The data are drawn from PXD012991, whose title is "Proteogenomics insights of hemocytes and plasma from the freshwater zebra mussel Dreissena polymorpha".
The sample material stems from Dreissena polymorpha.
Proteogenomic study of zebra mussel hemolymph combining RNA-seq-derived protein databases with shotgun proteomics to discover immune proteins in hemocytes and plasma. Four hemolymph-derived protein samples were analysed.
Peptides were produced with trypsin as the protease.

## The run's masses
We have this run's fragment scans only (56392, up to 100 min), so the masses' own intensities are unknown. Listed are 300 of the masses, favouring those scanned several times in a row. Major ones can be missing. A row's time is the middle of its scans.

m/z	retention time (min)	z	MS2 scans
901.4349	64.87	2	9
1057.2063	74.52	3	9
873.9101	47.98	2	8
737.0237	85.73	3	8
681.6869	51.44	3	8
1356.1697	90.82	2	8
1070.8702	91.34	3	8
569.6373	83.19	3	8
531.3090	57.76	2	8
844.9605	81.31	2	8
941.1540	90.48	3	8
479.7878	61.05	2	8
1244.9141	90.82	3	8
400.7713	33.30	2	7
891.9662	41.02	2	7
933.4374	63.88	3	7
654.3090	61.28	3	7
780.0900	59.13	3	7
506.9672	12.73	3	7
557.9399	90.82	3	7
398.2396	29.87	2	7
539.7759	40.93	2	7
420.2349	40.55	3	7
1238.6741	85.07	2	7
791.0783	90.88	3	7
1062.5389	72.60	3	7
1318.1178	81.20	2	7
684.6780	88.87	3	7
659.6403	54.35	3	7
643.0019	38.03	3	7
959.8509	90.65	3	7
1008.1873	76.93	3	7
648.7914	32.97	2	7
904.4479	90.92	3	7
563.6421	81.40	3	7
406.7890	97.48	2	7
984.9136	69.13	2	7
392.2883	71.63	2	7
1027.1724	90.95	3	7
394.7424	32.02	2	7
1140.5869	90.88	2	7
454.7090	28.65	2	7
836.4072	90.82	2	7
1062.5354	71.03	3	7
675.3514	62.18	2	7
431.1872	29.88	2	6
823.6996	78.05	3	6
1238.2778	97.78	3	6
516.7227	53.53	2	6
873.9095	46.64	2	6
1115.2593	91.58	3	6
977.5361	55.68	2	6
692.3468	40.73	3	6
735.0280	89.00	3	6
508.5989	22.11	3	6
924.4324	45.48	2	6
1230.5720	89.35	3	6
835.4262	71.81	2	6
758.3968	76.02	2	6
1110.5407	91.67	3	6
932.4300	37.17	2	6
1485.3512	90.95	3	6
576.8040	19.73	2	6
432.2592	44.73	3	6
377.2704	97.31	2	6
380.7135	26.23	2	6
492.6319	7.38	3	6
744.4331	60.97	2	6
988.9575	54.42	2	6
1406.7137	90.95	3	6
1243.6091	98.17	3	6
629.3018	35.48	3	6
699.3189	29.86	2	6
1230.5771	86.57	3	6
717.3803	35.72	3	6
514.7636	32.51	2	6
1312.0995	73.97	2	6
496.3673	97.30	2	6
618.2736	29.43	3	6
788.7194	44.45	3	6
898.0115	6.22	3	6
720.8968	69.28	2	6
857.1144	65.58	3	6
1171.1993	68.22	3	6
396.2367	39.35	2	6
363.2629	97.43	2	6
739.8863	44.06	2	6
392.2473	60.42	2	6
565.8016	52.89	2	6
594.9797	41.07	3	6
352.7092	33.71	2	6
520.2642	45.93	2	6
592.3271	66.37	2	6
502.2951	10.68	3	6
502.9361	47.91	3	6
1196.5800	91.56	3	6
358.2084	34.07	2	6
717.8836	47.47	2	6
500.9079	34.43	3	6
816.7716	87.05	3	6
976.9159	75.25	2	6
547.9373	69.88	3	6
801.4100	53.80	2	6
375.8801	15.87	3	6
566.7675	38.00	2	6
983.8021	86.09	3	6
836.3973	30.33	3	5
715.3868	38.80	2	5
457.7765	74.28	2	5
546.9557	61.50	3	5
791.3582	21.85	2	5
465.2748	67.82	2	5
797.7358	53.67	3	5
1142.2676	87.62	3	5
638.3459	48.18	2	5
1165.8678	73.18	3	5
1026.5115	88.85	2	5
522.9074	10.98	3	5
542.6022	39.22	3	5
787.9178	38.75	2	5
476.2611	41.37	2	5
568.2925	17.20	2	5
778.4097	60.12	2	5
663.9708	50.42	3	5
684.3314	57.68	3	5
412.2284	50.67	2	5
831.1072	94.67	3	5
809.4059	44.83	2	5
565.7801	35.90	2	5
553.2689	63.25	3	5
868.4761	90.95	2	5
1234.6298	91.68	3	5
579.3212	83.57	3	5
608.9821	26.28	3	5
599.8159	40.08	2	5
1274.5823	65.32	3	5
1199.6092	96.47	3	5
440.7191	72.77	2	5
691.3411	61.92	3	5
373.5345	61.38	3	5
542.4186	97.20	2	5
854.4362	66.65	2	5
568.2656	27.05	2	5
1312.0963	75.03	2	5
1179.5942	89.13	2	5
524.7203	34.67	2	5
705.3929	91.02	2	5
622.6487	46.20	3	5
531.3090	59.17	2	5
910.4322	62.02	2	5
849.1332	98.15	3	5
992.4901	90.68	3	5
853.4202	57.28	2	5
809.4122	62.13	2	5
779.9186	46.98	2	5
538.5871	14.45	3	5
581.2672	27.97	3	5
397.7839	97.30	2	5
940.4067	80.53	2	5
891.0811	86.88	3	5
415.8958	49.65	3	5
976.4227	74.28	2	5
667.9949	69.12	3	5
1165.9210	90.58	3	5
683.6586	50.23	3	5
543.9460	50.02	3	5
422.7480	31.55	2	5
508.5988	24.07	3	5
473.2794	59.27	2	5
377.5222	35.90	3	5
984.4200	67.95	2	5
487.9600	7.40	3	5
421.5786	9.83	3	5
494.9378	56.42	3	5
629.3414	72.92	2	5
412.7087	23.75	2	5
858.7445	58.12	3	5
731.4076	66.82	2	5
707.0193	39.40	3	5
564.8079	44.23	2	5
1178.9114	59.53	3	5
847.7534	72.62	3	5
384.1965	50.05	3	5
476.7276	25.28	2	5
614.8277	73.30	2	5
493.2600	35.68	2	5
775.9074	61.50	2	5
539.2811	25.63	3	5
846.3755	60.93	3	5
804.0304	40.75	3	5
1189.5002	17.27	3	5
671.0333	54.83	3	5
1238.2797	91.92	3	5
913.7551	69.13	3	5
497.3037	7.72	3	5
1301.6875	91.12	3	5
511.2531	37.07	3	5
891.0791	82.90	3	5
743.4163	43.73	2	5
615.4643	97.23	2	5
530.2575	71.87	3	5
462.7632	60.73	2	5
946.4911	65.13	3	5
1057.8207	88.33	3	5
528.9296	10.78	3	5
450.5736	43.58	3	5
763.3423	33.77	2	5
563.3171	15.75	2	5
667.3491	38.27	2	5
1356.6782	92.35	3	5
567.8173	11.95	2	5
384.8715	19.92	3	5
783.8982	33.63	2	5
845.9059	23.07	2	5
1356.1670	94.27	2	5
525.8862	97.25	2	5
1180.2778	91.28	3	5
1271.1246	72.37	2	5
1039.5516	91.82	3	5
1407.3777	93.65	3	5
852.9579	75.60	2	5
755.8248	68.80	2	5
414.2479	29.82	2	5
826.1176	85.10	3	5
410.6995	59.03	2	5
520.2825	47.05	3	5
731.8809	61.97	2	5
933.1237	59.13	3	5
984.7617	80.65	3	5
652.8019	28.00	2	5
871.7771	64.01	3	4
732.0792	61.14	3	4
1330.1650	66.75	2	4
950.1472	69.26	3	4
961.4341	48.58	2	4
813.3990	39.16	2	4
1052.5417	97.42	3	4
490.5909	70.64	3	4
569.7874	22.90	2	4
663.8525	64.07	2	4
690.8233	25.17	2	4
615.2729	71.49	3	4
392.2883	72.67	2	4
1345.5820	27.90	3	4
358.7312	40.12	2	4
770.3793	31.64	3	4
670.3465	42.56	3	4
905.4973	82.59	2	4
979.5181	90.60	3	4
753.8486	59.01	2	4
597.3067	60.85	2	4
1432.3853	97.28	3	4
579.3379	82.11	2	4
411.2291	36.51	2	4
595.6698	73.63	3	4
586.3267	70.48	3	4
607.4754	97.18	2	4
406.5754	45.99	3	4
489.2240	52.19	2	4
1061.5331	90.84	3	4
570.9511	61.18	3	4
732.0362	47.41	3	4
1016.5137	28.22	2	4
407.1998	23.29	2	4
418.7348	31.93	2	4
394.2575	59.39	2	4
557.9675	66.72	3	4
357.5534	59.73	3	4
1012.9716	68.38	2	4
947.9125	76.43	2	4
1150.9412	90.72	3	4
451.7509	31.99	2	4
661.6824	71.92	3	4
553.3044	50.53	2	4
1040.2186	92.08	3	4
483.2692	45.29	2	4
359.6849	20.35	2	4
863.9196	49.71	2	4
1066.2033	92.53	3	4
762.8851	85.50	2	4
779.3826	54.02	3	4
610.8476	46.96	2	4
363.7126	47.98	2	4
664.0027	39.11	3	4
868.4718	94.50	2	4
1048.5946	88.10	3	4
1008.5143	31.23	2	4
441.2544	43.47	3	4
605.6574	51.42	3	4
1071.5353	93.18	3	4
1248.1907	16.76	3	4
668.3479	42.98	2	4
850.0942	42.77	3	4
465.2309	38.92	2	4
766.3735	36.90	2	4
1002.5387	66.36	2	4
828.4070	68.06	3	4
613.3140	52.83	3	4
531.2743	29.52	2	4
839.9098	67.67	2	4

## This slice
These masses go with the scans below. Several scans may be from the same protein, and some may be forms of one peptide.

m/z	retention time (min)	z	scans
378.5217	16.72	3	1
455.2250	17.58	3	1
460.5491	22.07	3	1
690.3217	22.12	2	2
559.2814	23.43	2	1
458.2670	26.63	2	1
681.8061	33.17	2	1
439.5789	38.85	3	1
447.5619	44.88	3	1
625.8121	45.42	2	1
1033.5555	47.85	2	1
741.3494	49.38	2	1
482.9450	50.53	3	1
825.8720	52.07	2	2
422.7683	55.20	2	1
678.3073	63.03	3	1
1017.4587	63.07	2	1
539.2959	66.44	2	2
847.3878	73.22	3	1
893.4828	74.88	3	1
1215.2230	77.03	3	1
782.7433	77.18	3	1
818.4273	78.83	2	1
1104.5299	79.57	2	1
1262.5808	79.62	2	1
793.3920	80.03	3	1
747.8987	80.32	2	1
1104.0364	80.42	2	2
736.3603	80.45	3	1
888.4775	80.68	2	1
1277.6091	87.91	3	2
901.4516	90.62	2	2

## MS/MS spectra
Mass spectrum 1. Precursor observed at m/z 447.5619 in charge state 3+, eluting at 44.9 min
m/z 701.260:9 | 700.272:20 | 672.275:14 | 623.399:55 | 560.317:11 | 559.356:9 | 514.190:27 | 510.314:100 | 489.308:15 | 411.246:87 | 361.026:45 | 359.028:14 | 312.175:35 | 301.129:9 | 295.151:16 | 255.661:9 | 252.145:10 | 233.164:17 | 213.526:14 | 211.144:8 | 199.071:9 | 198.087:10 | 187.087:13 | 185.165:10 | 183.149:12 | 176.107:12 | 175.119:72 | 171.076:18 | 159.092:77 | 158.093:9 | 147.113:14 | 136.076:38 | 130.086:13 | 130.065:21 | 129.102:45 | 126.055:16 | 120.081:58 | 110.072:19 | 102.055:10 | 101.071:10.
Likeliest peptide: QSSDGGWLVVHR 90%
Explained peaks:
510.314 → y4
411.246 → y3
159.092 → immonium W
175.119 → y1
623.399 → y5
312.175 → y2
514.190 → b6-H2O
700.272 → b7-H2O
110.072 → immonium H
295.151 → y2-NH3
101.071 → a1
198.087 → b2-H2O
199.071 → b2-NH3
158.093 → y1-NH3
255.661 → y4++
301.129 → internal-GGW

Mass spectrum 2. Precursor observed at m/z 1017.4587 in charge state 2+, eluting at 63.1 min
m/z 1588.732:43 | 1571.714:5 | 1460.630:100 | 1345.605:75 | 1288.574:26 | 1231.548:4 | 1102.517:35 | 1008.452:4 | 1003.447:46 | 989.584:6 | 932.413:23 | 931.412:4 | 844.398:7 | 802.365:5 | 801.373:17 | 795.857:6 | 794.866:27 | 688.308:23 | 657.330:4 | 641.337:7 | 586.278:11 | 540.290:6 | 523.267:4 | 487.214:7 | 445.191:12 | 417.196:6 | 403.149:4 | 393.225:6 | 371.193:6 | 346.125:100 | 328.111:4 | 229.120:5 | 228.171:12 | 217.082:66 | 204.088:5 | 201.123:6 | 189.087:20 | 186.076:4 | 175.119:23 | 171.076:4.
Likeliest peptide: SEEVKDGGEVAMC(cam)TFFAR as its M+1 isotope 99%
Explained peaks:
1460.630 → y13
346.125 → b3
1345.605 → y12
217.082 → b2
1003.447 → y8
1588.732 → y14
1102.517 → y9
794.866 → y14++
1288.574 → y11
932.413 → y7
175.119 → y1
688.308 → b6
189.087 → a2
801.373 → y6
445.191 → b4
228.171 → internal-VK
844.398 → y15++
641.337 → y5
201.123 → internal-EV-CO
417.196 → a4
393.225 → y3
540.290 → y4
229.120 → internal-EV
1571.714 → y14-NH3
802.365 → b8
1231.548 → y10
328.111 → b3-H2O
931.412 → b9
1008.452 → precursor-NH3++
523.267 → y4-NH3

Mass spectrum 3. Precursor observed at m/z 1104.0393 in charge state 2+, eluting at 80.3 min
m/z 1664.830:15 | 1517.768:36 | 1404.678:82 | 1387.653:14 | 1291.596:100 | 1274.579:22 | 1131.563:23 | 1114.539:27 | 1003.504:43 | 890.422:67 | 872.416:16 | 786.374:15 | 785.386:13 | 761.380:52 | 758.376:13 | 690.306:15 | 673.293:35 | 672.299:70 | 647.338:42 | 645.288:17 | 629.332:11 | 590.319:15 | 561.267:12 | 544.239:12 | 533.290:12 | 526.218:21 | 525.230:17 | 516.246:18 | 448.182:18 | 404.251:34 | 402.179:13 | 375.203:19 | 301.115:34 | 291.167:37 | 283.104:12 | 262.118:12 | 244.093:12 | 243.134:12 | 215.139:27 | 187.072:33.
Likeliest peptide: EIGENFLLC(cam)QIENGGELGSK 99%
Explained peaks:
1291.596 → y12
1404.678 → y13
672.299 → b6-H2O
890.422 → y9
761.380 → y8
1003.504 → y10
647.338 → y7
291.167 → y3
1517.768 → y14
301.115 → internal-GEN
404.251 → y4
187.072 → internal-GE
1114.539 → y11-NH3
215.139 → a2
1131.563 → y11
1274.579 → y12-NH3
526.218 → b5-NH3
375.203 → internal-NFL
448.182 → internal-GENF
525.230 → b5-H2O
872.416 → y9-H2O
590.319 → y6
786.374 → b7-NH3
1664.830 → y15
690.306 → b6
1387.653 → y13-NH3
785.386 → b7-H2O
402.179 → internal-LC(cam)Q
283.104 → internal-GEN-H2O
244.093 → internal-EN
533.290 → y5
243.134 → b2
262.118 → internal-NF
629.332 → y7-H2O

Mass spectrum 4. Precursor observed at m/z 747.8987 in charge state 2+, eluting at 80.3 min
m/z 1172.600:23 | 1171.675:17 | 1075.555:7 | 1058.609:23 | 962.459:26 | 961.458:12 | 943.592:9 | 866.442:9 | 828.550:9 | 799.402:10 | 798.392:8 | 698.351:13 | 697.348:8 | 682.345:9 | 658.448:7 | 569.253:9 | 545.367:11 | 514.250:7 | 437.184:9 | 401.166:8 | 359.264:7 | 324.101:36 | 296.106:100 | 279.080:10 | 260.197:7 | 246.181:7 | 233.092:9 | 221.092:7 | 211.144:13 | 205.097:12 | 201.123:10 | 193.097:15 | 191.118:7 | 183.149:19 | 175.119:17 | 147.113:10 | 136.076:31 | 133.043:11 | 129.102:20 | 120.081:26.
Likeliest peptide: C(cam)YIDDGLISVIVK 99%
Explained peaks:
296.106 → a2
324.101 → b2
136.076 → immonium Y
1058.609 → y10
129.102 → y1-H2O
1171.675 → y11
133.043 → a1
545.367 → y5
147.113 → y1
201.123 → internal-IS
943.592 → y9
828.550 → y8
437.184 → b3
401.166 → internal-IDDG
246.181 → y2
359.264 → y3
658.448 → y6

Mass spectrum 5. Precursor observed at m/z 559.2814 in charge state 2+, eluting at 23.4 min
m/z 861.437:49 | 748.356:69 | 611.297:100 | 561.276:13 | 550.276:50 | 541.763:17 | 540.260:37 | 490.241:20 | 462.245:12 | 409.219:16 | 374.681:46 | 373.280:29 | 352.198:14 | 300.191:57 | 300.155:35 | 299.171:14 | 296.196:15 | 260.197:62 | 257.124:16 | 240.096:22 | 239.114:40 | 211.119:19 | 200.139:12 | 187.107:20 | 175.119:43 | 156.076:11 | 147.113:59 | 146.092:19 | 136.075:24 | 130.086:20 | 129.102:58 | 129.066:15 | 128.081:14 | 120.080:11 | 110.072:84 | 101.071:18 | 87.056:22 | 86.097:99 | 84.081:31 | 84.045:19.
Likeliest peptide: QQLHAMYAR 99%
Explained peaks:
611.297 → y5
86.097 → immonium L/I
110.072 → immonium H
748.356 → y6
550.276 → precursor-H2O++
861.437 → y7
374.681 → y6++
175.119 → y1
239.114 → b2-H2O
540.260 → y4
136.075 → immonium Y
240.096 → b2-NH3
490.241 → b4-NH3
84.045 → immonium Q-NH3
101.071 → a1
257.124 → b2
409.219 → y3
352.198 → b3-H2O
561.276 → b5-NH3

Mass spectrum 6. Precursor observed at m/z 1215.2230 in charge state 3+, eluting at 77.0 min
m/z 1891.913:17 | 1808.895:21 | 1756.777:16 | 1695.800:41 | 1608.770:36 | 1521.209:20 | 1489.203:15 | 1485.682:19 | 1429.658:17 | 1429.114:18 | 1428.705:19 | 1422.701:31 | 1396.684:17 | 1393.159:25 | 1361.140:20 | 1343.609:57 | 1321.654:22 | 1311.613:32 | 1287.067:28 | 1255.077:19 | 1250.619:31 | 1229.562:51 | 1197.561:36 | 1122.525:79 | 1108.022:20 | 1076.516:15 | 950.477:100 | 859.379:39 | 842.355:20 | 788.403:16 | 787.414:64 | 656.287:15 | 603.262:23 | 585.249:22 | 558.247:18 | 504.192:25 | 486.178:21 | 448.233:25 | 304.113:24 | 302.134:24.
Likeliest peptide: AETSDVANAVLDGADC(cam)VM(ox)LSGETAKGDYPLEC(cam)LR 99%
Explained peaks:
950.477 → y7
1122.525 → y9
787.414 → y6
1343.609 → y24++
1229.562 → y22++
1695.800 → y15
859.379 → b9
1608.770 → y14
1197.561 → y22-CH4SO++
1311.613 → y24-CH4SO++
1422.701 → y12
1250.619 → y10
1287.067 → y23++
504.192 → b5
448.233 → y3
1393.159 → y25++
302.134 → b3
304.113 → internal-TSD
603.262 → b6
585.249 → b6-H2O
1321.654 → y11
486.178 → b5-H2O
1808.895 → y16
1521.209 → y28++
842.355 → b9-NH3
1108.022 → y19++
1361.140 → y25-CH4SO++
1255.077 → y23-CH4SO++
1485.682 → y27++
1429.114 → b28++
1891.913 → y17-CH4SO
1429.658 → b15
656.287 → b7-H2O
1489.203 → y28-CH4SO++

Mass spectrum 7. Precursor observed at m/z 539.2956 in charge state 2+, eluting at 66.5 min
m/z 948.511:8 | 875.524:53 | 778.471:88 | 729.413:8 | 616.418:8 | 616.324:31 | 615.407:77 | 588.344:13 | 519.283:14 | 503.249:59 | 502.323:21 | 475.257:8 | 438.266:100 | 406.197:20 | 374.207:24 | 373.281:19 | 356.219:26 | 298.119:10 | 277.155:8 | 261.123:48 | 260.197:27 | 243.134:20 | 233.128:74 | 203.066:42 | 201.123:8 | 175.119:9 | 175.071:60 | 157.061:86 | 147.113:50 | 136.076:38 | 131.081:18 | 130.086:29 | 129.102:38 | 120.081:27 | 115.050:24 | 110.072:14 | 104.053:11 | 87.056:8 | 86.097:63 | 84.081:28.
Likeliest peptide: SDPYLEILK 99%
Explained peaks:
438.266 → y7++
778.471 → y6
615.407 → y5
233.128 → internal-PY-CO
86.097 → immonium L/I
175.071 → a2
503.249 → internal-PYLE
875.524 → y7
147.113 → y1
261.123 → internal-PY
203.066 → b2
136.076 → immonium Y
129.102 → y1-H2O
130.086 → y1-NH3
84.081 → immonium K-NH3
260.197 → y2
356.219 → internal-LEI
374.207 → internal-PYL
502.323 → y4
406.197 → internal-YLE
243.134 → internal-LE
373.281 → y3
519.283 → internal-YLEI
277.155 → internal-YL

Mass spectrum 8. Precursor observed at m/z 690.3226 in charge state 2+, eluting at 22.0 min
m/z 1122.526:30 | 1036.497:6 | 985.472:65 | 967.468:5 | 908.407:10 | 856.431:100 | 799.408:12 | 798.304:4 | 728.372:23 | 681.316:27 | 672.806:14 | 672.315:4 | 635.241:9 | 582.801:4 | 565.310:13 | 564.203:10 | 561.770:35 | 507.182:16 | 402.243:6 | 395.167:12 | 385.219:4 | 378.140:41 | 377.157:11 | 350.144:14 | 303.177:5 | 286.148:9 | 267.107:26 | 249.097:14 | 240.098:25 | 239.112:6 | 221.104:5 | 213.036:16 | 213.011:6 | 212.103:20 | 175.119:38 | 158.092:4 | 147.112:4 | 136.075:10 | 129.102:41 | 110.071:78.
Likeliest peptide: QEHEGAYYVQR 99%
Explained peaks:
856.431 → y7
110.071 → immonium H
985.472 → y8
378.140 → b3-NH3
175.119 → y1
561.770 → y9++
1122.526 → y9
681.316 → precursor-H2O++
267.107 → internal-EH
240.098 → b2-H2O
728.372 → y5
507.182 → b4-NH3
249.097 → internal-EH-H2O
565.310 → y4
799.408 → y6
395.167 → b3
377.157 → b3-H2O
136.075 → immonium Y
564.203 → b5-NH3
635.241 → b6-NH3
286.148 → y2-NH3
402.243 → y3
239.112 → internal-EH-CO
967.468 → y8-H2O
303.177 → y2
158.092 → y1-NH3
798.304 → b7-NH3
385.219 → y3-NH3

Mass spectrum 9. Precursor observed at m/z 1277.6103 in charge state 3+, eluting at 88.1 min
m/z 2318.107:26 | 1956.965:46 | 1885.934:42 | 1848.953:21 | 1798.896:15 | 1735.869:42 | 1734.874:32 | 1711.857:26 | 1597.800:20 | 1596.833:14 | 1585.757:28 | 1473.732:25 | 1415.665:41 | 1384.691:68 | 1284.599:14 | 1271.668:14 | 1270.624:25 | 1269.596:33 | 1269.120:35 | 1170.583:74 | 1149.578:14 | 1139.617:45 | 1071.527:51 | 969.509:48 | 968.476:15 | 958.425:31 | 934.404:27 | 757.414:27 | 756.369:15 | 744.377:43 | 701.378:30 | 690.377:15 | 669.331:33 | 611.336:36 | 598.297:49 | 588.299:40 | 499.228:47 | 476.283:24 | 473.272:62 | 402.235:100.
Likeliest peptide: TVKFDVYDWDSDGSHDIIGGFTTTVQ(deam)ELIDAPTGK as its M+2 isotope 75%; or TVKFDVYDWDSDGSHDIIGGFTTTVQELIDAPTGK as its M+3 isotope 10%
Deamidation and a 13C precursor both add about 1 Da.
Explained peaks, assuming the first:
402.235 → y4
1170.583 → y23-H2O++
473.272 → y5
1735.869 → y17
588.299 → y6
1269.596 → b10
701.378 → y7
934.404 → b16++
476.283 → b4
1848.953 → y18
968.476 → b8
690.377 → b6

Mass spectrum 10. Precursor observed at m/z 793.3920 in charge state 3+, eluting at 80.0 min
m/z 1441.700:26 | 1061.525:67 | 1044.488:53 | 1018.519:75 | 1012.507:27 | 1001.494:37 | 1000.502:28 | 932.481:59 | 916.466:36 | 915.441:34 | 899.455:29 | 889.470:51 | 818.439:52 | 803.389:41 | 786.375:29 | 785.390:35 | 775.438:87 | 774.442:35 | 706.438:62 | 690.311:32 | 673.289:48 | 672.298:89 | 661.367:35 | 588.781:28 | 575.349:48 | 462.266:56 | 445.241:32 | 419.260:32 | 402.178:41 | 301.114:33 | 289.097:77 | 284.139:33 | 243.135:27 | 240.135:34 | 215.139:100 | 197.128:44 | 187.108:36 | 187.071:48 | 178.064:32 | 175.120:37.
Likeliest peptide: EIGENFLLC(cam)QIENGGELGSK(carb)K 35%; or another sequence or form 65%
Explained peaks:
215.139 → a2
672.298 → b6-H2O
289.097 → internal-C(cam)Q
1061.525 → y10
932.481 → y9
462.266 → y4
1044.488 → y10-NH3
818.439 → y8
673.289 → b6-NH3
575.349 → y5
187.071 → internal-GE
803.389 → b7
785.390 → b7-H2O
301.114 → internal-GEN
690.311 → b6
445.241 → y4-NH3
786.375 → b7-NH3
899.455 → b8-NH3
243.135 → b2

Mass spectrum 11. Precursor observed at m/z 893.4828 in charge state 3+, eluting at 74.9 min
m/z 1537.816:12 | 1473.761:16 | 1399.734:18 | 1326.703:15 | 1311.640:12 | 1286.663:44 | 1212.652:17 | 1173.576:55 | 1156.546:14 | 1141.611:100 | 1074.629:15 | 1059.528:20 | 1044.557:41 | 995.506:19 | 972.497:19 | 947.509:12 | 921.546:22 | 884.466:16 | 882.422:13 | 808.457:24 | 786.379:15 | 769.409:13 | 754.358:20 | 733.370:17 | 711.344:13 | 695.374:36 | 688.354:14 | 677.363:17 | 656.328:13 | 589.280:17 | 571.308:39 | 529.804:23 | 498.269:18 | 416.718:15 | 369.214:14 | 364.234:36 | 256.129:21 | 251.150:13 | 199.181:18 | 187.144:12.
Likeliest peptide: IIHTTEILHFFNAPPTITEDQIK 90%
Explained peaks:
1141.611 → y10
1044.557 → y9
571.308 → y10++
695.374 → b6
364.234 → b3
808.457 → b7
529.804 → b9++
921.546 → b8
199.181 → a2
1212.652 → y11
677.363 → b6-H2O
733.370 → y6
1473.761 → y13
1326.703 → y12
769.409 → b13++
251.150 → internal-IH
1537.816 → b13
947.509 → y8

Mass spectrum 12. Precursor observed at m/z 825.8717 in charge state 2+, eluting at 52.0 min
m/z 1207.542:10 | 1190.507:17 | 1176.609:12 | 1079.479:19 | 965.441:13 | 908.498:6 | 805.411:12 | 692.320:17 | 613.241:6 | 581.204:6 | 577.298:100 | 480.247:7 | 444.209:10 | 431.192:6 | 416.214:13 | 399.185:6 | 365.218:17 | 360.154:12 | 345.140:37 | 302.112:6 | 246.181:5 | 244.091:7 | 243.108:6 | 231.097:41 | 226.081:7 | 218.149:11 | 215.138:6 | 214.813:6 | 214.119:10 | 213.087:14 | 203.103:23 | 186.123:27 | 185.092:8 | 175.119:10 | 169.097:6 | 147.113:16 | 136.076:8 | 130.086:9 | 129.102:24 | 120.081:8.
Likeliest peptide: TENVQNC(cam)LDPDFAK 99%
Explained peaks:
577.298 → y5
231.097 → b2
345.140 → b3
186.123 → internal-NV-CO
129.102 → y1-H2O
203.103 → a2
1079.479 → y9
1190.507 → y10-NH3
692.320 → y6
365.218 → y3
147.113 → y1
213.087 → b2-H2O
965.441 → y8
416.214 → a4
805.411 → y7
360.154 → internal-PDF
218.149 → y2
214.119 → internal-NV
1207.542 → y10
444.209 → b4
130.086 → y1-NH3
120.081 → immonium F
480.247 → y4
226.081 → internal-EN-H2O
244.091 → internal-EN
431.192 → internal-PDFA
243.108 → internal-QN

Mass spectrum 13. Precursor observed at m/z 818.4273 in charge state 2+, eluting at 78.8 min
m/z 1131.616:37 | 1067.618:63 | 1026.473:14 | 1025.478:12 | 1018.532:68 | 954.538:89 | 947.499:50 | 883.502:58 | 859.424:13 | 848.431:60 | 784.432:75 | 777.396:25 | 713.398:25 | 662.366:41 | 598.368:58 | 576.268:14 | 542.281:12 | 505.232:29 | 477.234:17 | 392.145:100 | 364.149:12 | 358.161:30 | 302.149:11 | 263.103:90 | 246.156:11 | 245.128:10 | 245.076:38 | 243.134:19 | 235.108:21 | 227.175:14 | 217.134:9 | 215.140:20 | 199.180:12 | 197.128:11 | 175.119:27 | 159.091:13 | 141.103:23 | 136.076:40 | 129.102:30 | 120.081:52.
Likeliest peptide: FDEILAVADGIM(ox)VAR 99%
Explained peaks:
392.145 → b3
263.103 → b2
954.538 → y10-CH4SO
784.432 → y8-CH4SO
1018.532 → y10
1067.618 → y11-CH4SO
848.431 → y8
883.502 → y9-CH4SO
598.368 → y6-CH4SO
120.081 → immonium F
947.499 → y9
662.366 → y6
245.076 → internal-DE
1131.616 → y11
358.161 → internal-DEI
505.232 → b4
175.119 → y1
777.396 → y7
713.398 → y7-CH4SO
235.108 → a2
215.140 → internal-EI-CO
243.134 → internal-EI
477.234 → a4
227.175 → internal-IL
199.180 → internal-IL-CO
364.149 → a3
246.156 → y2

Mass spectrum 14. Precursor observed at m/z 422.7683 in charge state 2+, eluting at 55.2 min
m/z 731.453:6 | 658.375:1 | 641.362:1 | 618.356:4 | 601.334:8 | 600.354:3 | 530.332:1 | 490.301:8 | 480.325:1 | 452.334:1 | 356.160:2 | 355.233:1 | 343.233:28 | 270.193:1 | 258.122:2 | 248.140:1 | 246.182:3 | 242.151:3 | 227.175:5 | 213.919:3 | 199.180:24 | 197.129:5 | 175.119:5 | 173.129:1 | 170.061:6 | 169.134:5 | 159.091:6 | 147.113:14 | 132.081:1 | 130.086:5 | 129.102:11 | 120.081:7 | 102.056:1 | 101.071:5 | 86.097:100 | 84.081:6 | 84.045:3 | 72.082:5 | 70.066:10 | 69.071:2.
Likeliest peptide: ILQFPVK 99%
Explained peaks:
86.097 → immonium L/I
343.233 → y3
199.180 → a2
147.113 → y1
129.102 → y1-H2O
70.066 → immonium P
490.301 → y4
601.334 → y5-NH3
120.081 → immonium F
84.081 → immonium K-NH3
197.129 → internal-PV
101.071 → immonium Q
169.134 → internal-PV-CO
72.082 → immonium V
130.086 → y1-NH3
227.175 → b2
618.356 → y5
242.151 → internal-LQ
246.182 → y2
84.045 → immonium Q-NH3
355.233 → b3

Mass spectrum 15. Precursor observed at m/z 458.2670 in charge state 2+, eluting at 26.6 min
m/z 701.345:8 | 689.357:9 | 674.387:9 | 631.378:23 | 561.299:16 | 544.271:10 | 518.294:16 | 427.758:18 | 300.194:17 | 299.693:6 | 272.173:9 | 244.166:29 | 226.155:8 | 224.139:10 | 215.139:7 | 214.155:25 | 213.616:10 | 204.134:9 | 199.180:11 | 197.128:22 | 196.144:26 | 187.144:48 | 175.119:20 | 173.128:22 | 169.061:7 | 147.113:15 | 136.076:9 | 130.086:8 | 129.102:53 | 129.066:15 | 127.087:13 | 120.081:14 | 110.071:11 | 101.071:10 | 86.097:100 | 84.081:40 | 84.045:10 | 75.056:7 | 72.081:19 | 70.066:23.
Likeliest peptide: QILGEK(carb)GK 70%; or another sequence or form 30%
Explained peaks:
86.097 → immonium L/I
129.102 → y1-H2O
84.081 → immonium K-NH3
214.155 → a2
561.299 → y5
147.113 → y1
224.139 → b2-H2O
84.045 → immonium E-H2O
101.071 → a1
544.271 → y5-NH3
204.134 → y2
674.387 → y6
130.086 → y1-NH3

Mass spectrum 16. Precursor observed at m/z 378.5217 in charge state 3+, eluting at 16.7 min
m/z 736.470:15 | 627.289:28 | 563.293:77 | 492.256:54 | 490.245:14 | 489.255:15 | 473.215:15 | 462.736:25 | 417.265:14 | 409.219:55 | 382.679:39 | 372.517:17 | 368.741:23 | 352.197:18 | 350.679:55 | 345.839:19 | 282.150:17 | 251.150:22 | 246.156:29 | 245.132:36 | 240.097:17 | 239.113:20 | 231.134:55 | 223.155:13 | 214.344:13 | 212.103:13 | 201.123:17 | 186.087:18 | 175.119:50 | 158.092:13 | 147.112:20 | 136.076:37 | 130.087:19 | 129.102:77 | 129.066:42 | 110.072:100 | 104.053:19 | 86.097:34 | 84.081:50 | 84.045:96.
Relative to scan 5, this peptide measures about 16.00 Da heavier. Shared peaks include that scan's y1 and y3. Shifted by that mass, divided by the ion's charge: that scan's y5 to 627.289, y6++ to 382.679.
Likeliest peptide: QQLHAM(ox)YAR 99%
Explained peaks:
110.072 → immonium H
84.045 → immonium Q-NH3
563.293 → y5-CH4SO
409.219 → y3
350.679 → y6-CH4SO++
492.256 → y4-CH4SO
175.119 → y1
382.679 → y6++
136.076 → immonium Y
245.132 → b4-H2O++
86.097 → immonium L/I
246.156 → y2
627.289 → y5
251.150 → internal-LH
239.113 → b2-H2O
104.053 → immonium M
352.197 → b3-H2O
372.517 → precursor-H2O+++
240.097 → b2-NH3
489.255 → b4-H2O
490.245 → b4-NH3
158.092 → y1-NH3
223.155 → internal-LH-CO

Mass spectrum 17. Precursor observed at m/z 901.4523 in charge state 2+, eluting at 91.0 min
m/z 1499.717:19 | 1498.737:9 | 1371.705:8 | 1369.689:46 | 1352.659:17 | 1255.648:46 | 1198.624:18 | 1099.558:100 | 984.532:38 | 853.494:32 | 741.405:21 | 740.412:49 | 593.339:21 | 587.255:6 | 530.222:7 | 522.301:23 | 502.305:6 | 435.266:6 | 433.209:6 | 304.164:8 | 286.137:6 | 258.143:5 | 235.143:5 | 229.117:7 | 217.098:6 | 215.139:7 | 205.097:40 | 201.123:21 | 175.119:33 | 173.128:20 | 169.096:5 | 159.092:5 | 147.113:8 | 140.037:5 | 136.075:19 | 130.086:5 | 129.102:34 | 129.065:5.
Likeliest peptide: FGVENGVDMIFASFIR 99%
Explained peaks:
1099.558 → y9
740.412 → y6
1369.689 → y12
1255.648 → y11
205.097 → b2
984.532 → y8
175.119 → y1
853.494 → y7
522.301 → y4
593.339 → y5
201.123 → internal-VE-CO
1198.624 → y10
1352.659 → y12-NH3
1498.737 → y13
304.164 → b3
229.117 → internal-VE
530.222 → b5-NH3
435.266 → y3
433.209 → b4
286.137 → internal-GVE

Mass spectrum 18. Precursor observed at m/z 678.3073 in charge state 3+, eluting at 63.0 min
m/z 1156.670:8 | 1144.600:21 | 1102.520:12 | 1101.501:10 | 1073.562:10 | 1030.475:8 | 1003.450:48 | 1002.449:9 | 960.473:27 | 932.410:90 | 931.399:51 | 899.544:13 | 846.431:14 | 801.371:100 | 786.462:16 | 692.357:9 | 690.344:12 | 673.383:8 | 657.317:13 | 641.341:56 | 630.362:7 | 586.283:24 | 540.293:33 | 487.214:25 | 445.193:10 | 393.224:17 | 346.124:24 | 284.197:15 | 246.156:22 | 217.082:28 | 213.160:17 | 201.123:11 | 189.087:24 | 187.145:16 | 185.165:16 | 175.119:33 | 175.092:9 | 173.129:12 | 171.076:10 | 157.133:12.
Likeliest peptide: SEEVKDGGEVAMC(cam)TFFAR 99%
Explained peaks:
801.371 → y6
932.410 → y7
641.341 → y5
931.399 → b9
1003.450 → y8
540.293 → y4
175.119 → y1
217.082 → b2
189.087 → a2
346.124 → b3
246.156 → y2
393.224 → y3
1102.520 → y9
445.193 → b4
1101.501 → b11
1030.475 → b10

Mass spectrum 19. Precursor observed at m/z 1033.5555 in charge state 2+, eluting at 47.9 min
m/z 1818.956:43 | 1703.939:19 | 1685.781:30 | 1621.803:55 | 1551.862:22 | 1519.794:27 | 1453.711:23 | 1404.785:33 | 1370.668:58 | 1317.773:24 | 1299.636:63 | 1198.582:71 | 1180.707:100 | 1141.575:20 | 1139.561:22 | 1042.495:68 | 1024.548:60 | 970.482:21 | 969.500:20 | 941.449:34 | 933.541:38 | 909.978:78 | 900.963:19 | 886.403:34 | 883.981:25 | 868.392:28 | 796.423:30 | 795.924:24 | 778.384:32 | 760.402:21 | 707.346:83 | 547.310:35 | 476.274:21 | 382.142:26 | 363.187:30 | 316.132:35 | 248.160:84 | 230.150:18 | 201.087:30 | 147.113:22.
Likeliest peptide: EAVSQFSHPRPVAIALDTK 99%
Explained peaks:
1180.707 → y11
248.160 → y2
909.978 → b17++
1024.548 → precursor-H2O++
1818.956 → b17
547.310 → y5
886.403 → b8
1404.785 → y13
363.187 → y3
201.087 → b2
796.423 → b15++ isotope
868.392 → b8-H2O
1519.794 → b14
883.981 → y16++
1317.773 → y12
795.924 → b15++
1139.561 → b10
147.113 → y1
1551.862 → y14
760.402 → b14++
476.274 → y4
1703.939 → b16
900.963 → b17-H2O++
230.150 → y2-H2O

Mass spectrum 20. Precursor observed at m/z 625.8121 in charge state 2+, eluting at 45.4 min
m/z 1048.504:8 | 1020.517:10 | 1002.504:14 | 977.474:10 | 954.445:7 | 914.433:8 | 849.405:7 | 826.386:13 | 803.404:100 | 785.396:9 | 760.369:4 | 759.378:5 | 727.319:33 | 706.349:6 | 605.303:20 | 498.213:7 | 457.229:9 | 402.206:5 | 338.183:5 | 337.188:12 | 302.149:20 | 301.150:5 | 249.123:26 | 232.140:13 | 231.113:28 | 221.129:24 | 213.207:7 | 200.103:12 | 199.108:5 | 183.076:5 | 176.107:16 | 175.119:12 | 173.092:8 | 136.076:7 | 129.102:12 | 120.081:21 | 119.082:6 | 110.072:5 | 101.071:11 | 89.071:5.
Likeliest peptide: FTAQPTPFEGR 99%
Explained peaks:
803.404 → y7
231.113 → b2-H2O
249.123 → b2
221.129 → a2
120.081 → immonium F
302.149 → b3-H2O
605.303 → y5
1002.504 → y9
232.140 → y2
200.103 → internal-AQ
175.119 → y1
101.071 → immonium Q
785.396 → y7-H2O
457.229 → y8-H2O++
173.092 → internal-TA
914.433 → y8-NH3
706.349 → y6
402.206 → y7++
199.108 → internal-PT
301.150 → internal-TAQ

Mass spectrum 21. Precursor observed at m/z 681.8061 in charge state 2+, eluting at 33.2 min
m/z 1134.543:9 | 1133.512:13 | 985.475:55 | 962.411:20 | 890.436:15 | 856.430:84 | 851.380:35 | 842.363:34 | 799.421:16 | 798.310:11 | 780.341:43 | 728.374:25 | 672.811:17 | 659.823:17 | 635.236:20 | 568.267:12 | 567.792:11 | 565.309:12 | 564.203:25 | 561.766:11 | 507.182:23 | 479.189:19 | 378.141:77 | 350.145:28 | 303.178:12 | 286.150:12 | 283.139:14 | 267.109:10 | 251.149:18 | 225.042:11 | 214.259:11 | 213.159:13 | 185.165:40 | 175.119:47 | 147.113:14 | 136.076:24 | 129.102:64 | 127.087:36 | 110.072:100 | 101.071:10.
Against scan 8, the neutral mass is about 17.03 Da lighter. Recurring here: scan 8's y1, y2, y4, y5, y7, y8 and y9++. Shifted by that mass: that scan's b3 to 378.141.
Likeliest peptide: (pyro)-QEHEGAYYVQR 99%
Explained peaks:
110.072 → immonium H
856.430 → y7
378.141 → b3
985.475 → y8
175.119 → y1
350.145 → a3
728.374 → y5
564.203 → b5
136.076 → immonium Y
507.182 → b4
635.236 → b6
479.189 → a4
286.150 → y2-NH3
303.178 → y2
565.309 → y4
561.766 → y9++
798.310 → b7
101.071 → immonium Q
267.109 → internal-EH

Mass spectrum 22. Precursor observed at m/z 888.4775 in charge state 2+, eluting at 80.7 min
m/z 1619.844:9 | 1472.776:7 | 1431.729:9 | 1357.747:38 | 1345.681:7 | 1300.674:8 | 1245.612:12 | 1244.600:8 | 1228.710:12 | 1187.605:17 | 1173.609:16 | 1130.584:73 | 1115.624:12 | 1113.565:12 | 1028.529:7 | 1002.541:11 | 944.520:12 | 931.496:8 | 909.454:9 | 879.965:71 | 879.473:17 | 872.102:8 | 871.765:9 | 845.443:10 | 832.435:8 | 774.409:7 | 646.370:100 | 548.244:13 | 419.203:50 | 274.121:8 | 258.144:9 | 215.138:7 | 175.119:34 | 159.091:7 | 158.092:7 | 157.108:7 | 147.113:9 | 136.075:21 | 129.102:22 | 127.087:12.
Likeliest peptide: RFDEILAVADGIMVAR 99%
Explained peaks:
646.370 → y6
1130.584 → b10
879.965 → precursor-NH3++
419.203 → b3
1357.747 → y13
175.119 → y1
1187.605 → b11
879.473 → precursor-H2O++
548.244 → b4
1113.565 → b10-NH3
1228.710 → y12
1115.624 → y11
944.520 → b8
1002.541 → y10
845.443 → b7
1619.844 → y15
1431.729 → b13
931.496 → y9
832.435 → y8
157.108 → y1-H2O
1472.776 → y14
158.092 → y1-NH3
774.409 → b6

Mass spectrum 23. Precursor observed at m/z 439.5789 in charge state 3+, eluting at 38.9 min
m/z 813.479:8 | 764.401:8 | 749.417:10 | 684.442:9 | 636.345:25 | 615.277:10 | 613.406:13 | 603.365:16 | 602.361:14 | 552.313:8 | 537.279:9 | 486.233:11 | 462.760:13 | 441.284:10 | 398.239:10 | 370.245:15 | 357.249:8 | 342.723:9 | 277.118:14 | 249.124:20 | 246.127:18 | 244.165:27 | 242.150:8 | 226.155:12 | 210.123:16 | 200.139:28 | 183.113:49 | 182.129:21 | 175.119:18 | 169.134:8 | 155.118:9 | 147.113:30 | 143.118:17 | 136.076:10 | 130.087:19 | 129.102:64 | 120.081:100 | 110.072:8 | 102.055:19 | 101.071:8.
Likeliest peptide: QVFEEAGAKLPK 99%
Explained peaks:
120.081 → immonium F
129.102 → y1-H2O
147.113 → y1
200.139 → a2
244.165 → y2
249.124 → internal-FE-CO
102.055 → immonium E
130.087 → y1-NH3
210.123 → b2-H2O
370.245 → internal-GAKL
277.118 → internal-FE
613.406 → y6
462.760 → y9-H2O++
226.155 → y2-H2O
486.233 → b4-H2O
398.239 → y8-H2O++
615.277 → b5-H2O
684.442 → y7
537.279 → b10++
342.723 → y7++
101.071 → a1
357.249 → y3
813.479 → y8

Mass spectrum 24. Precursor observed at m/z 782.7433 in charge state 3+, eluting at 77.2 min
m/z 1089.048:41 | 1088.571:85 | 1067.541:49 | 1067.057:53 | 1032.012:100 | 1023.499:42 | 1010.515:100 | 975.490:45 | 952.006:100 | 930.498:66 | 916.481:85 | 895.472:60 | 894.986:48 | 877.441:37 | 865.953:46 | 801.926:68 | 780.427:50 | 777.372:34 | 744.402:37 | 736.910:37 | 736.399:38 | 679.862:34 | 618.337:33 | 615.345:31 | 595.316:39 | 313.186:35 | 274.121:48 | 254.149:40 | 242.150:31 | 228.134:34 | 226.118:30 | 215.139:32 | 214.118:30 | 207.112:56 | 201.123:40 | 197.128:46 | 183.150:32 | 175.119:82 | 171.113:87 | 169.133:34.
Likeliest peptide: AVIC(cam)ATQMLESMITK(carb)PRPTR 70%; or another sequence or form 30%
Explained peaks:
952.006 → y16++
1032.012 → y17++
171.113 → b2
916.481 → y15++
175.119 → y1
801.926 → y13++
865.953 → y14++
1023.499 → y17-NH3++
736.399 → y12++
679.862 → y11++
615.345 → y10++

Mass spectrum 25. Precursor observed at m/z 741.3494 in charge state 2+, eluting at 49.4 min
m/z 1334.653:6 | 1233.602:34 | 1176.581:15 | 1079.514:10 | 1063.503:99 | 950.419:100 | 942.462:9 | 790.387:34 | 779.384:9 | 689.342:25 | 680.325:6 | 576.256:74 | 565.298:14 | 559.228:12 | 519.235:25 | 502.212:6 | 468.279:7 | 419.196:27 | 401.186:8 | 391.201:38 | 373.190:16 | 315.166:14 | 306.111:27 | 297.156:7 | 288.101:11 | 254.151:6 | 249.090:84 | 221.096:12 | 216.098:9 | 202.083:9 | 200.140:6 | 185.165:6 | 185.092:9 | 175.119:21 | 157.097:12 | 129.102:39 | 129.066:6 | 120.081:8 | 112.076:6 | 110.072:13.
Likeliest peptide: M(ox)TGIIC(cam)TIGPSC(cam)R 99%
Explained peaks:
950.419 → y8
1063.503 → y9
249.090 → b2
576.256 → y5
391.201 → a4
1233.602 → y11
790.387 → y7
306.111 → b3
419.196 → b4
519.235 → y4
689.342 → y6
175.119 → y1
1176.581 → y10
221.096 → a2
559.228 → y5-NH3
288.101 → b3-H2O
185.092 → b2-CH4SO
401.186 → b4-H2O
468.279 → b5-CH4SO
502.212 → y4-NH3
1334.653 → y12

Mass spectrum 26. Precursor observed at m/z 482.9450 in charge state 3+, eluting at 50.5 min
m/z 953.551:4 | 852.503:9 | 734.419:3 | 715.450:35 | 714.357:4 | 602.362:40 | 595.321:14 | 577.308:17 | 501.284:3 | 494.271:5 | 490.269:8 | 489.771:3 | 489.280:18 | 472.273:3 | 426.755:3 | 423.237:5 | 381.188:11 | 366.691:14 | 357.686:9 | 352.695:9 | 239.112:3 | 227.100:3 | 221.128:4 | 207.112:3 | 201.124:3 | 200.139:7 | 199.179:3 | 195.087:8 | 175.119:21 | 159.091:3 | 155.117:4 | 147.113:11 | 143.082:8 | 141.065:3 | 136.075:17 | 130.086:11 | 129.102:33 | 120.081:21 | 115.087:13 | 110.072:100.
Likeliest peptide: HGSVITHLLSQVR 99%
Explained peaks:
110.072 → immonium H
602.362 → y5
715.450 → y6
175.119 → y1
489.280 → y4
577.308 → b6-H2O
366.691 → b7++
595.321 → b6
381.188 → b4
852.503 → y7
357.686 → b7-H2O++
195.087 → b2
423.237 → b8++
494.271 → b5
953.551 → y8
714.357 → b7-H2O
426.755 → y7++
201.124 → internal-LS
239.112 → internal-TH

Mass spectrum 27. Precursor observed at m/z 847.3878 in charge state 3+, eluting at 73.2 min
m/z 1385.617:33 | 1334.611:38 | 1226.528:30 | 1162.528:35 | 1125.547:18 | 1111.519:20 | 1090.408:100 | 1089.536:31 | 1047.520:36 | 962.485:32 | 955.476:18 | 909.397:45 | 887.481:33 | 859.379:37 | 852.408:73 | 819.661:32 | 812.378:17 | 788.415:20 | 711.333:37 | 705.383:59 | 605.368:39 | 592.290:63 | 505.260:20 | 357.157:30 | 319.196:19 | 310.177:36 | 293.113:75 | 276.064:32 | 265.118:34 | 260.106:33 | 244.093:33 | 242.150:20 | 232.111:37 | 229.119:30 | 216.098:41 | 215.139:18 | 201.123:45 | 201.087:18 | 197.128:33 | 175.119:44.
Against scan 6, the neutral mass is about 1103.51 Da lighter. Shared peaks include that scan's b9. Moved by the same mass: that scan's y12 to 319.196 (y3 here), y14 to 505.260 (y5 here), y15 to 592.290 (y6 here), y16 to 705.383 (y7 here).
Likeliest peptide: AETSDVANAVLDGADC(cam)VM(ox)LSGETAK 90%
Explained peaks:
852.408 → y8
592.290 → y6
705.383 → y7
201.123 → y2-NH3
859.379 → b9
1162.528 → y11-CH4SO
887.481 → y9-CH4SO
244.093 → internal-DGA
1226.528 → y11
505.260 → y5
788.415 → y8-CH4SO
1111.519 → y10
319.196 → y3
201.087 → b2

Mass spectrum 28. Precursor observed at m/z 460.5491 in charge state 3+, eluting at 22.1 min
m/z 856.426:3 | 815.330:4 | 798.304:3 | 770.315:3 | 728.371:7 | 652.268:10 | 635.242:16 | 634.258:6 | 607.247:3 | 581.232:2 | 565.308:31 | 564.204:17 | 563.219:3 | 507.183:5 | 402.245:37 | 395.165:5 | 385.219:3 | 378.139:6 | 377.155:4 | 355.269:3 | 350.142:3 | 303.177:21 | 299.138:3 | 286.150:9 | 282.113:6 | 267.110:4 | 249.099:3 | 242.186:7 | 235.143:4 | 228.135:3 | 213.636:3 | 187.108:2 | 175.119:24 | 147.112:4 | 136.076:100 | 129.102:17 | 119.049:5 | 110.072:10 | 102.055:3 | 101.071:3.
The same neutral mass as scan 8, in a different charge state and at about the same time. The peaks in common include that scan's b3, y1, y2, y3, y4, y5 and y7.
Likeliest peptide: QEHEGAYYVQR 99%
Explained peaks:
136.076 → immonium Y
402.245 → y3
565.308 → y4
175.119 → y1
303.177 → y2
564.204 → b5-NH3
635.242 → b6-NH3
110.072 → immonium H
652.268 → b6
286.150 → y2-NH3
728.371 → y5
378.139 → b3-NH3
634.258 → b6-H2O
282.113 → b5-H2O++
395.165 → b3
507.183 → b4-NH3
815.330 → b7
267.110 → internal-EH
377.155 → b3-H2O
798.304 → b7-NH3
101.071 → a1
563.219 → b5-H2O
228.135 → internal-VQ
385.219 → y3-NH3
856.426 → y7
102.055 → immonium E
249.099 → internal-EH-H2O
581.232 → b5

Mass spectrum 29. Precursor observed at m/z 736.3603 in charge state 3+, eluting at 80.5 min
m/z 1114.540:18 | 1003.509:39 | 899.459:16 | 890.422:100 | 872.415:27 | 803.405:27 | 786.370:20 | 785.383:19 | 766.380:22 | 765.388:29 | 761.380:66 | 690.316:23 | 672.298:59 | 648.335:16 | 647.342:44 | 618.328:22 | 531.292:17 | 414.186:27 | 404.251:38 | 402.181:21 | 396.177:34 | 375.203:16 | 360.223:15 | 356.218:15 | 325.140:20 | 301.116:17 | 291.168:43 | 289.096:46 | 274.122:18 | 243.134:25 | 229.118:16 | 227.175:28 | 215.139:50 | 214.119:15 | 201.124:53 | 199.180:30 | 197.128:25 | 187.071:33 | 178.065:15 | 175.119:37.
The same neutral mass as scan 3, at another charge and at about the same time. Shared peaks include that scan's b2, b6, y3, y4, y7, y8, y9 and y10.
Likeliest peptide: EIGENFLLC(cam)QIENGGELGSK 90%
Explained peaks:
890.422 → y9
761.380 → y8
672.298 → b6-H2O
215.139 → a2
289.096 → internal-C(cam)Q
647.342 → y7
291.168 → y3
1003.509 → y10
404.251 → y4
187.071 → internal-GE
199.180 → internal-LL-CO
227.175 → internal-LL
803.405 → b7
872.415 → y9-H2O
243.134 → b2
690.316 → b6
402.181 → internal-LC(cam)Q
786.370 → b7-NH3
785.383 → b7-H2O
274.122 → internal-LC(cam)
1114.540 → y11-NH3
301.116 → internal-GEN
375.203 → internal-NFL
899.459 → b8-NH3

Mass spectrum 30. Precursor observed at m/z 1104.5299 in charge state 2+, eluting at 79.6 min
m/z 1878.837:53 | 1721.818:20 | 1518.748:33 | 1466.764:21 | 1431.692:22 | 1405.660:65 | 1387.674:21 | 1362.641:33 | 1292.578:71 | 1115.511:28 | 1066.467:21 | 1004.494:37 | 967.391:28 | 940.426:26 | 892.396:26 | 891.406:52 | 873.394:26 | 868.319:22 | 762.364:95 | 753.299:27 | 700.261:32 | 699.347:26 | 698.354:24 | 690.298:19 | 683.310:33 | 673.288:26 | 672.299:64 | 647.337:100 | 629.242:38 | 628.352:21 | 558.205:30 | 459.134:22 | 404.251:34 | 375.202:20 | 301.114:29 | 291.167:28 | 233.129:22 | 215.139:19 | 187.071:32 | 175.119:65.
Against scan 3, this peptide measures about 0.98 Da heavier. Shared peaks include scan 3's y3, y4 and y7. Shifted by that mass: scan 3's y8 to 762.364, y9 to 891.406, y10 to 1004.494, y12 to 1292.578, y13 to 1405.660.
Likeliest peptide: EIGENFLLC(cam)QIEN(deam)GGELGSK 90%
Explained peaks:
647.337 → y7
762.364 → y8
1292.578 → y12
1405.660 → y13
672.299 → b6-H2O
891.406 → y9
1004.494 → y10
404.251 → y4
1518.748 → y14
187.071 → internal-GE
301.114 → internal-GEN
291.167 → y3
673.288 → b6-NH3
873.394 → y9-H2O
375.202 → internal-NFL
215.139 → a2

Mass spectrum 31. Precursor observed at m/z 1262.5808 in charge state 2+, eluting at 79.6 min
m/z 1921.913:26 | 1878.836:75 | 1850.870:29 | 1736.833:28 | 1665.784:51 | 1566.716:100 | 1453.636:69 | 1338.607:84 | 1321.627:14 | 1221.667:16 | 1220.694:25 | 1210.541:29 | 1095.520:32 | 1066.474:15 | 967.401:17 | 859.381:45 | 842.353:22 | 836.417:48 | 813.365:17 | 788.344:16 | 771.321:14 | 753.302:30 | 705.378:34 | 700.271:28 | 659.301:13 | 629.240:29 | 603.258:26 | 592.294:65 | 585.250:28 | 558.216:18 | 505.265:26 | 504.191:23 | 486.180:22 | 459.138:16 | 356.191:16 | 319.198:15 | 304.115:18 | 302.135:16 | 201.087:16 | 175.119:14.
Against scan 27, this peptide measures about 15.99 Da lighter. The peaks in common include scan 27's b2, b9, y3, y5, y6 and y7. Shifted by that mass: scan 27's y8 to 836.417, y10 to 1095.520, y11 to 1210.541.
Likeliest peptide: AETSDVANAVLDGADC(cam)VMLSGETAK 99%
Explained peaks:
1566.716 → y15
1338.607 → y13
1453.636 → y14
592.294 → y6
1665.784 → y16
836.417 → y8
859.381 → b9
705.378 → y7
1095.520 → y10
1210.541 → y11
1850.870 → y18
585.250 → b6-H2O
1736.833 → y17
505.265 → y5
603.258 → b6
1921.913 → y19
504.191 → b5
842.353 → b9-NH3
486.180 → b5-H2O
304.115 → internal-TSD
302.135 → b3
201.087 → b2
356.191 → internal-VANA
788.344 → b8
319.198 → y3
771.321 → b8-NH3

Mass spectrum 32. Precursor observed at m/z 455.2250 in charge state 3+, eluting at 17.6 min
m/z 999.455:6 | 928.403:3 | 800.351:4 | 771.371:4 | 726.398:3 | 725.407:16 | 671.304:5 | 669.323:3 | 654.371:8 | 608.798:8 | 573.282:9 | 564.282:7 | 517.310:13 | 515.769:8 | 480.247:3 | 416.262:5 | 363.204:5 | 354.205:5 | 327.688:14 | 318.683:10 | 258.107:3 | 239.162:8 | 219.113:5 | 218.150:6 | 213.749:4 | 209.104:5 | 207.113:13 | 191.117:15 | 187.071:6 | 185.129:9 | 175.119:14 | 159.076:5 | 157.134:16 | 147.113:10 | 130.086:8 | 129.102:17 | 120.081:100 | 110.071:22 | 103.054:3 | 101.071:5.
Likeliest peptide: FADAAQREEQAK 99%
Explained peaks:
120.081 → immonium F
129.102 → y1-H2O
191.117 → a2
147.113 → y1
573.282 → y10++
608.798 → y11++
515.769 → y9++
130.086 → y1-NH3
187.071 → internal-AD
218.150 → y2
159.076 → internal-AD-CO
219.113 → b2
101.071 → immonium Q
480.247 → y8++
258.107 → internal-EQ

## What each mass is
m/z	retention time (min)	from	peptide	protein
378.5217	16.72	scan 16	QQLHAM(ox)YAR	Pyruvate kinase (A0A9D4I507)
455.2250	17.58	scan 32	FADAAQREEQAK	Copine-3 (A0A9D4E171)
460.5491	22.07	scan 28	QEHEGAYYVQR	Pyruvate kinase (A0A9D4I507)
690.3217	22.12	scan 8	QEHEGAYYVQR	Pyruvate kinase (A0A9D4I507)
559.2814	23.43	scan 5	QQLHAMYAR	Pyruvate kinase (A0A9D4I507)
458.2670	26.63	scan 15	QILGEK(carb)GK (uncertain)	Pyruvate kinase (A0A9D4I507), if the peptide is right
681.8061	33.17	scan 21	(pyro)-QEHEGAYYVQR	Pyruvate kinase (A0A9D4I507)
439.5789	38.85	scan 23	QVFEEAGAKLPK	RRM domain-containing protein (A0A9D4L8E1)
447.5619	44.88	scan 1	QSSDGGWLVVHR	Copine-3 (A0A9D4E171)
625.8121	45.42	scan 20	FTAQPTPFEGR	RRM domain-containing protein (A0A9D4L8E1)
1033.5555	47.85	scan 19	EAVSQFSHPRPVAIALDTK	Pyruvate kinase (A0A9D4I507)
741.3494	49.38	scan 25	M(ox)TGIIC(cam)TIGPSC(cam)R	Pyruvate kinase (A0A9D4I507)
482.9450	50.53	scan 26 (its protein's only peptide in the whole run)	HGSVITHLLSQVR	Oxysterol-binding protein (A0A9D4CUH4) (rests on one peptide)
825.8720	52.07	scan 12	TENVQNC(cam)LDPDFAK	Copine-3 (A0A9D4E171)
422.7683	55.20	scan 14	ILQFPVK	RRM domain-containing protein (A0A9D4L8E1)
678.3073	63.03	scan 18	SEEVKDGGEVAMC(cam)TFFAR	Copine-3 (A0A9D4E171)
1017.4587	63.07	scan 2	SEEVKDGGEVAMC(cam)TFFAR as its M+1 isotope	Copine-3 (A0A9D4E171)
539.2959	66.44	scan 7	SDPYLEILK	Copine-3 (A0A9D4E171)
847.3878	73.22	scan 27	AETSDVANAVLDGADC(cam)VM(ox)LSGETAK	Pyruvate kinase (A0A9D4I507)
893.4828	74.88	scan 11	IIHTTEILHFFNAPPTITEDQIK	RRM domain-containing protein (A0A9D4L8E1)
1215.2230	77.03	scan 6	AETSDVANAVLDGADC(cam)VM(ox)LSGETAKGDYPLEC(cam)LR	Pyruvate kinase (A0A9D4I507)
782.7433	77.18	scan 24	AVIC(cam)ATQMLESMITK(carb)PRPTR (uncertain)	Pyruvate kinase (A0A9D4I507), if the peptide is right
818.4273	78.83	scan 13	FDEILAVADGIM(ox)VAR	Pyruvate kinase (A0A9D4I507)
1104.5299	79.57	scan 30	EIGENFLLC(cam)QIEN(deam)GGELGSK	Pyruvate kinase (A0A9D4I507)
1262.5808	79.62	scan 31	AETSDVANAVLDGADC(cam)VMLSGETAK	Pyruvate kinase (A0A9D4I507)
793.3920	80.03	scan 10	EIGENFLLC(cam)QIENGGELGSK(carb)K (only a guess)	Pyruvate kinase (A0A9D4I507), if the peptide is right
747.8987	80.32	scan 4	C(cam)YIDDGLISVIVK	Pyruvate kinase (A0A9D4I507)
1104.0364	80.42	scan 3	EIGENFLLC(cam)QIENGGELGSK	Pyruvate kinase (A0A9D4I507)
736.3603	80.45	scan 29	EIGENFLLC(cam)QIENGGELGSK	Pyruvate kinase (A0A9D4I507)
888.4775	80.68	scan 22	RFDEILAVADGIMVAR	Pyruvate kinase (A0A9D4I507)
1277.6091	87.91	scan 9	TVKFDVYDWDSDGSHDIIGGFTTTVQ(deam)ELIDAPTGK as its M+2 isotope (uncertain)	Copine-3 (A0A9D4E171)
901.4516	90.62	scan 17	FGVENGVDMIFASFIR	Pyruvate kinase (A0A9D4I507)

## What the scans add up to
- Scans 1, 2, 7, 9, 12, 18 and 32: 6 peptides of Copine-3 (DPMN_171158, A0A9D4E171). These scans cover residues 48-61, 132-149, 160-180, 210-244 and 405-416 of its 419 residues.
- Scans 3, 4, 5, 6, 8, 13, 16, 17, 19, 21, 22, 25, 27, 28, 29, 30 and 31: 11 peptides of Pyruvate kinase (DPMN_181123, A0A9D4I507). These scans cover residues 61-80, 100-112, 149-167, 226-258, 283-298, 331-346 and 395-428 of its 630 residues. Scans 10, 15 and 24 may belong here too.
- Scans 11, 14, 20 and 23: 4 peptides of RRM domain-containing protein (DPMN_095701, A0A9D4L8E1). These scans cover residues 36-46, 263-297 and 299-305 of its 358 residues.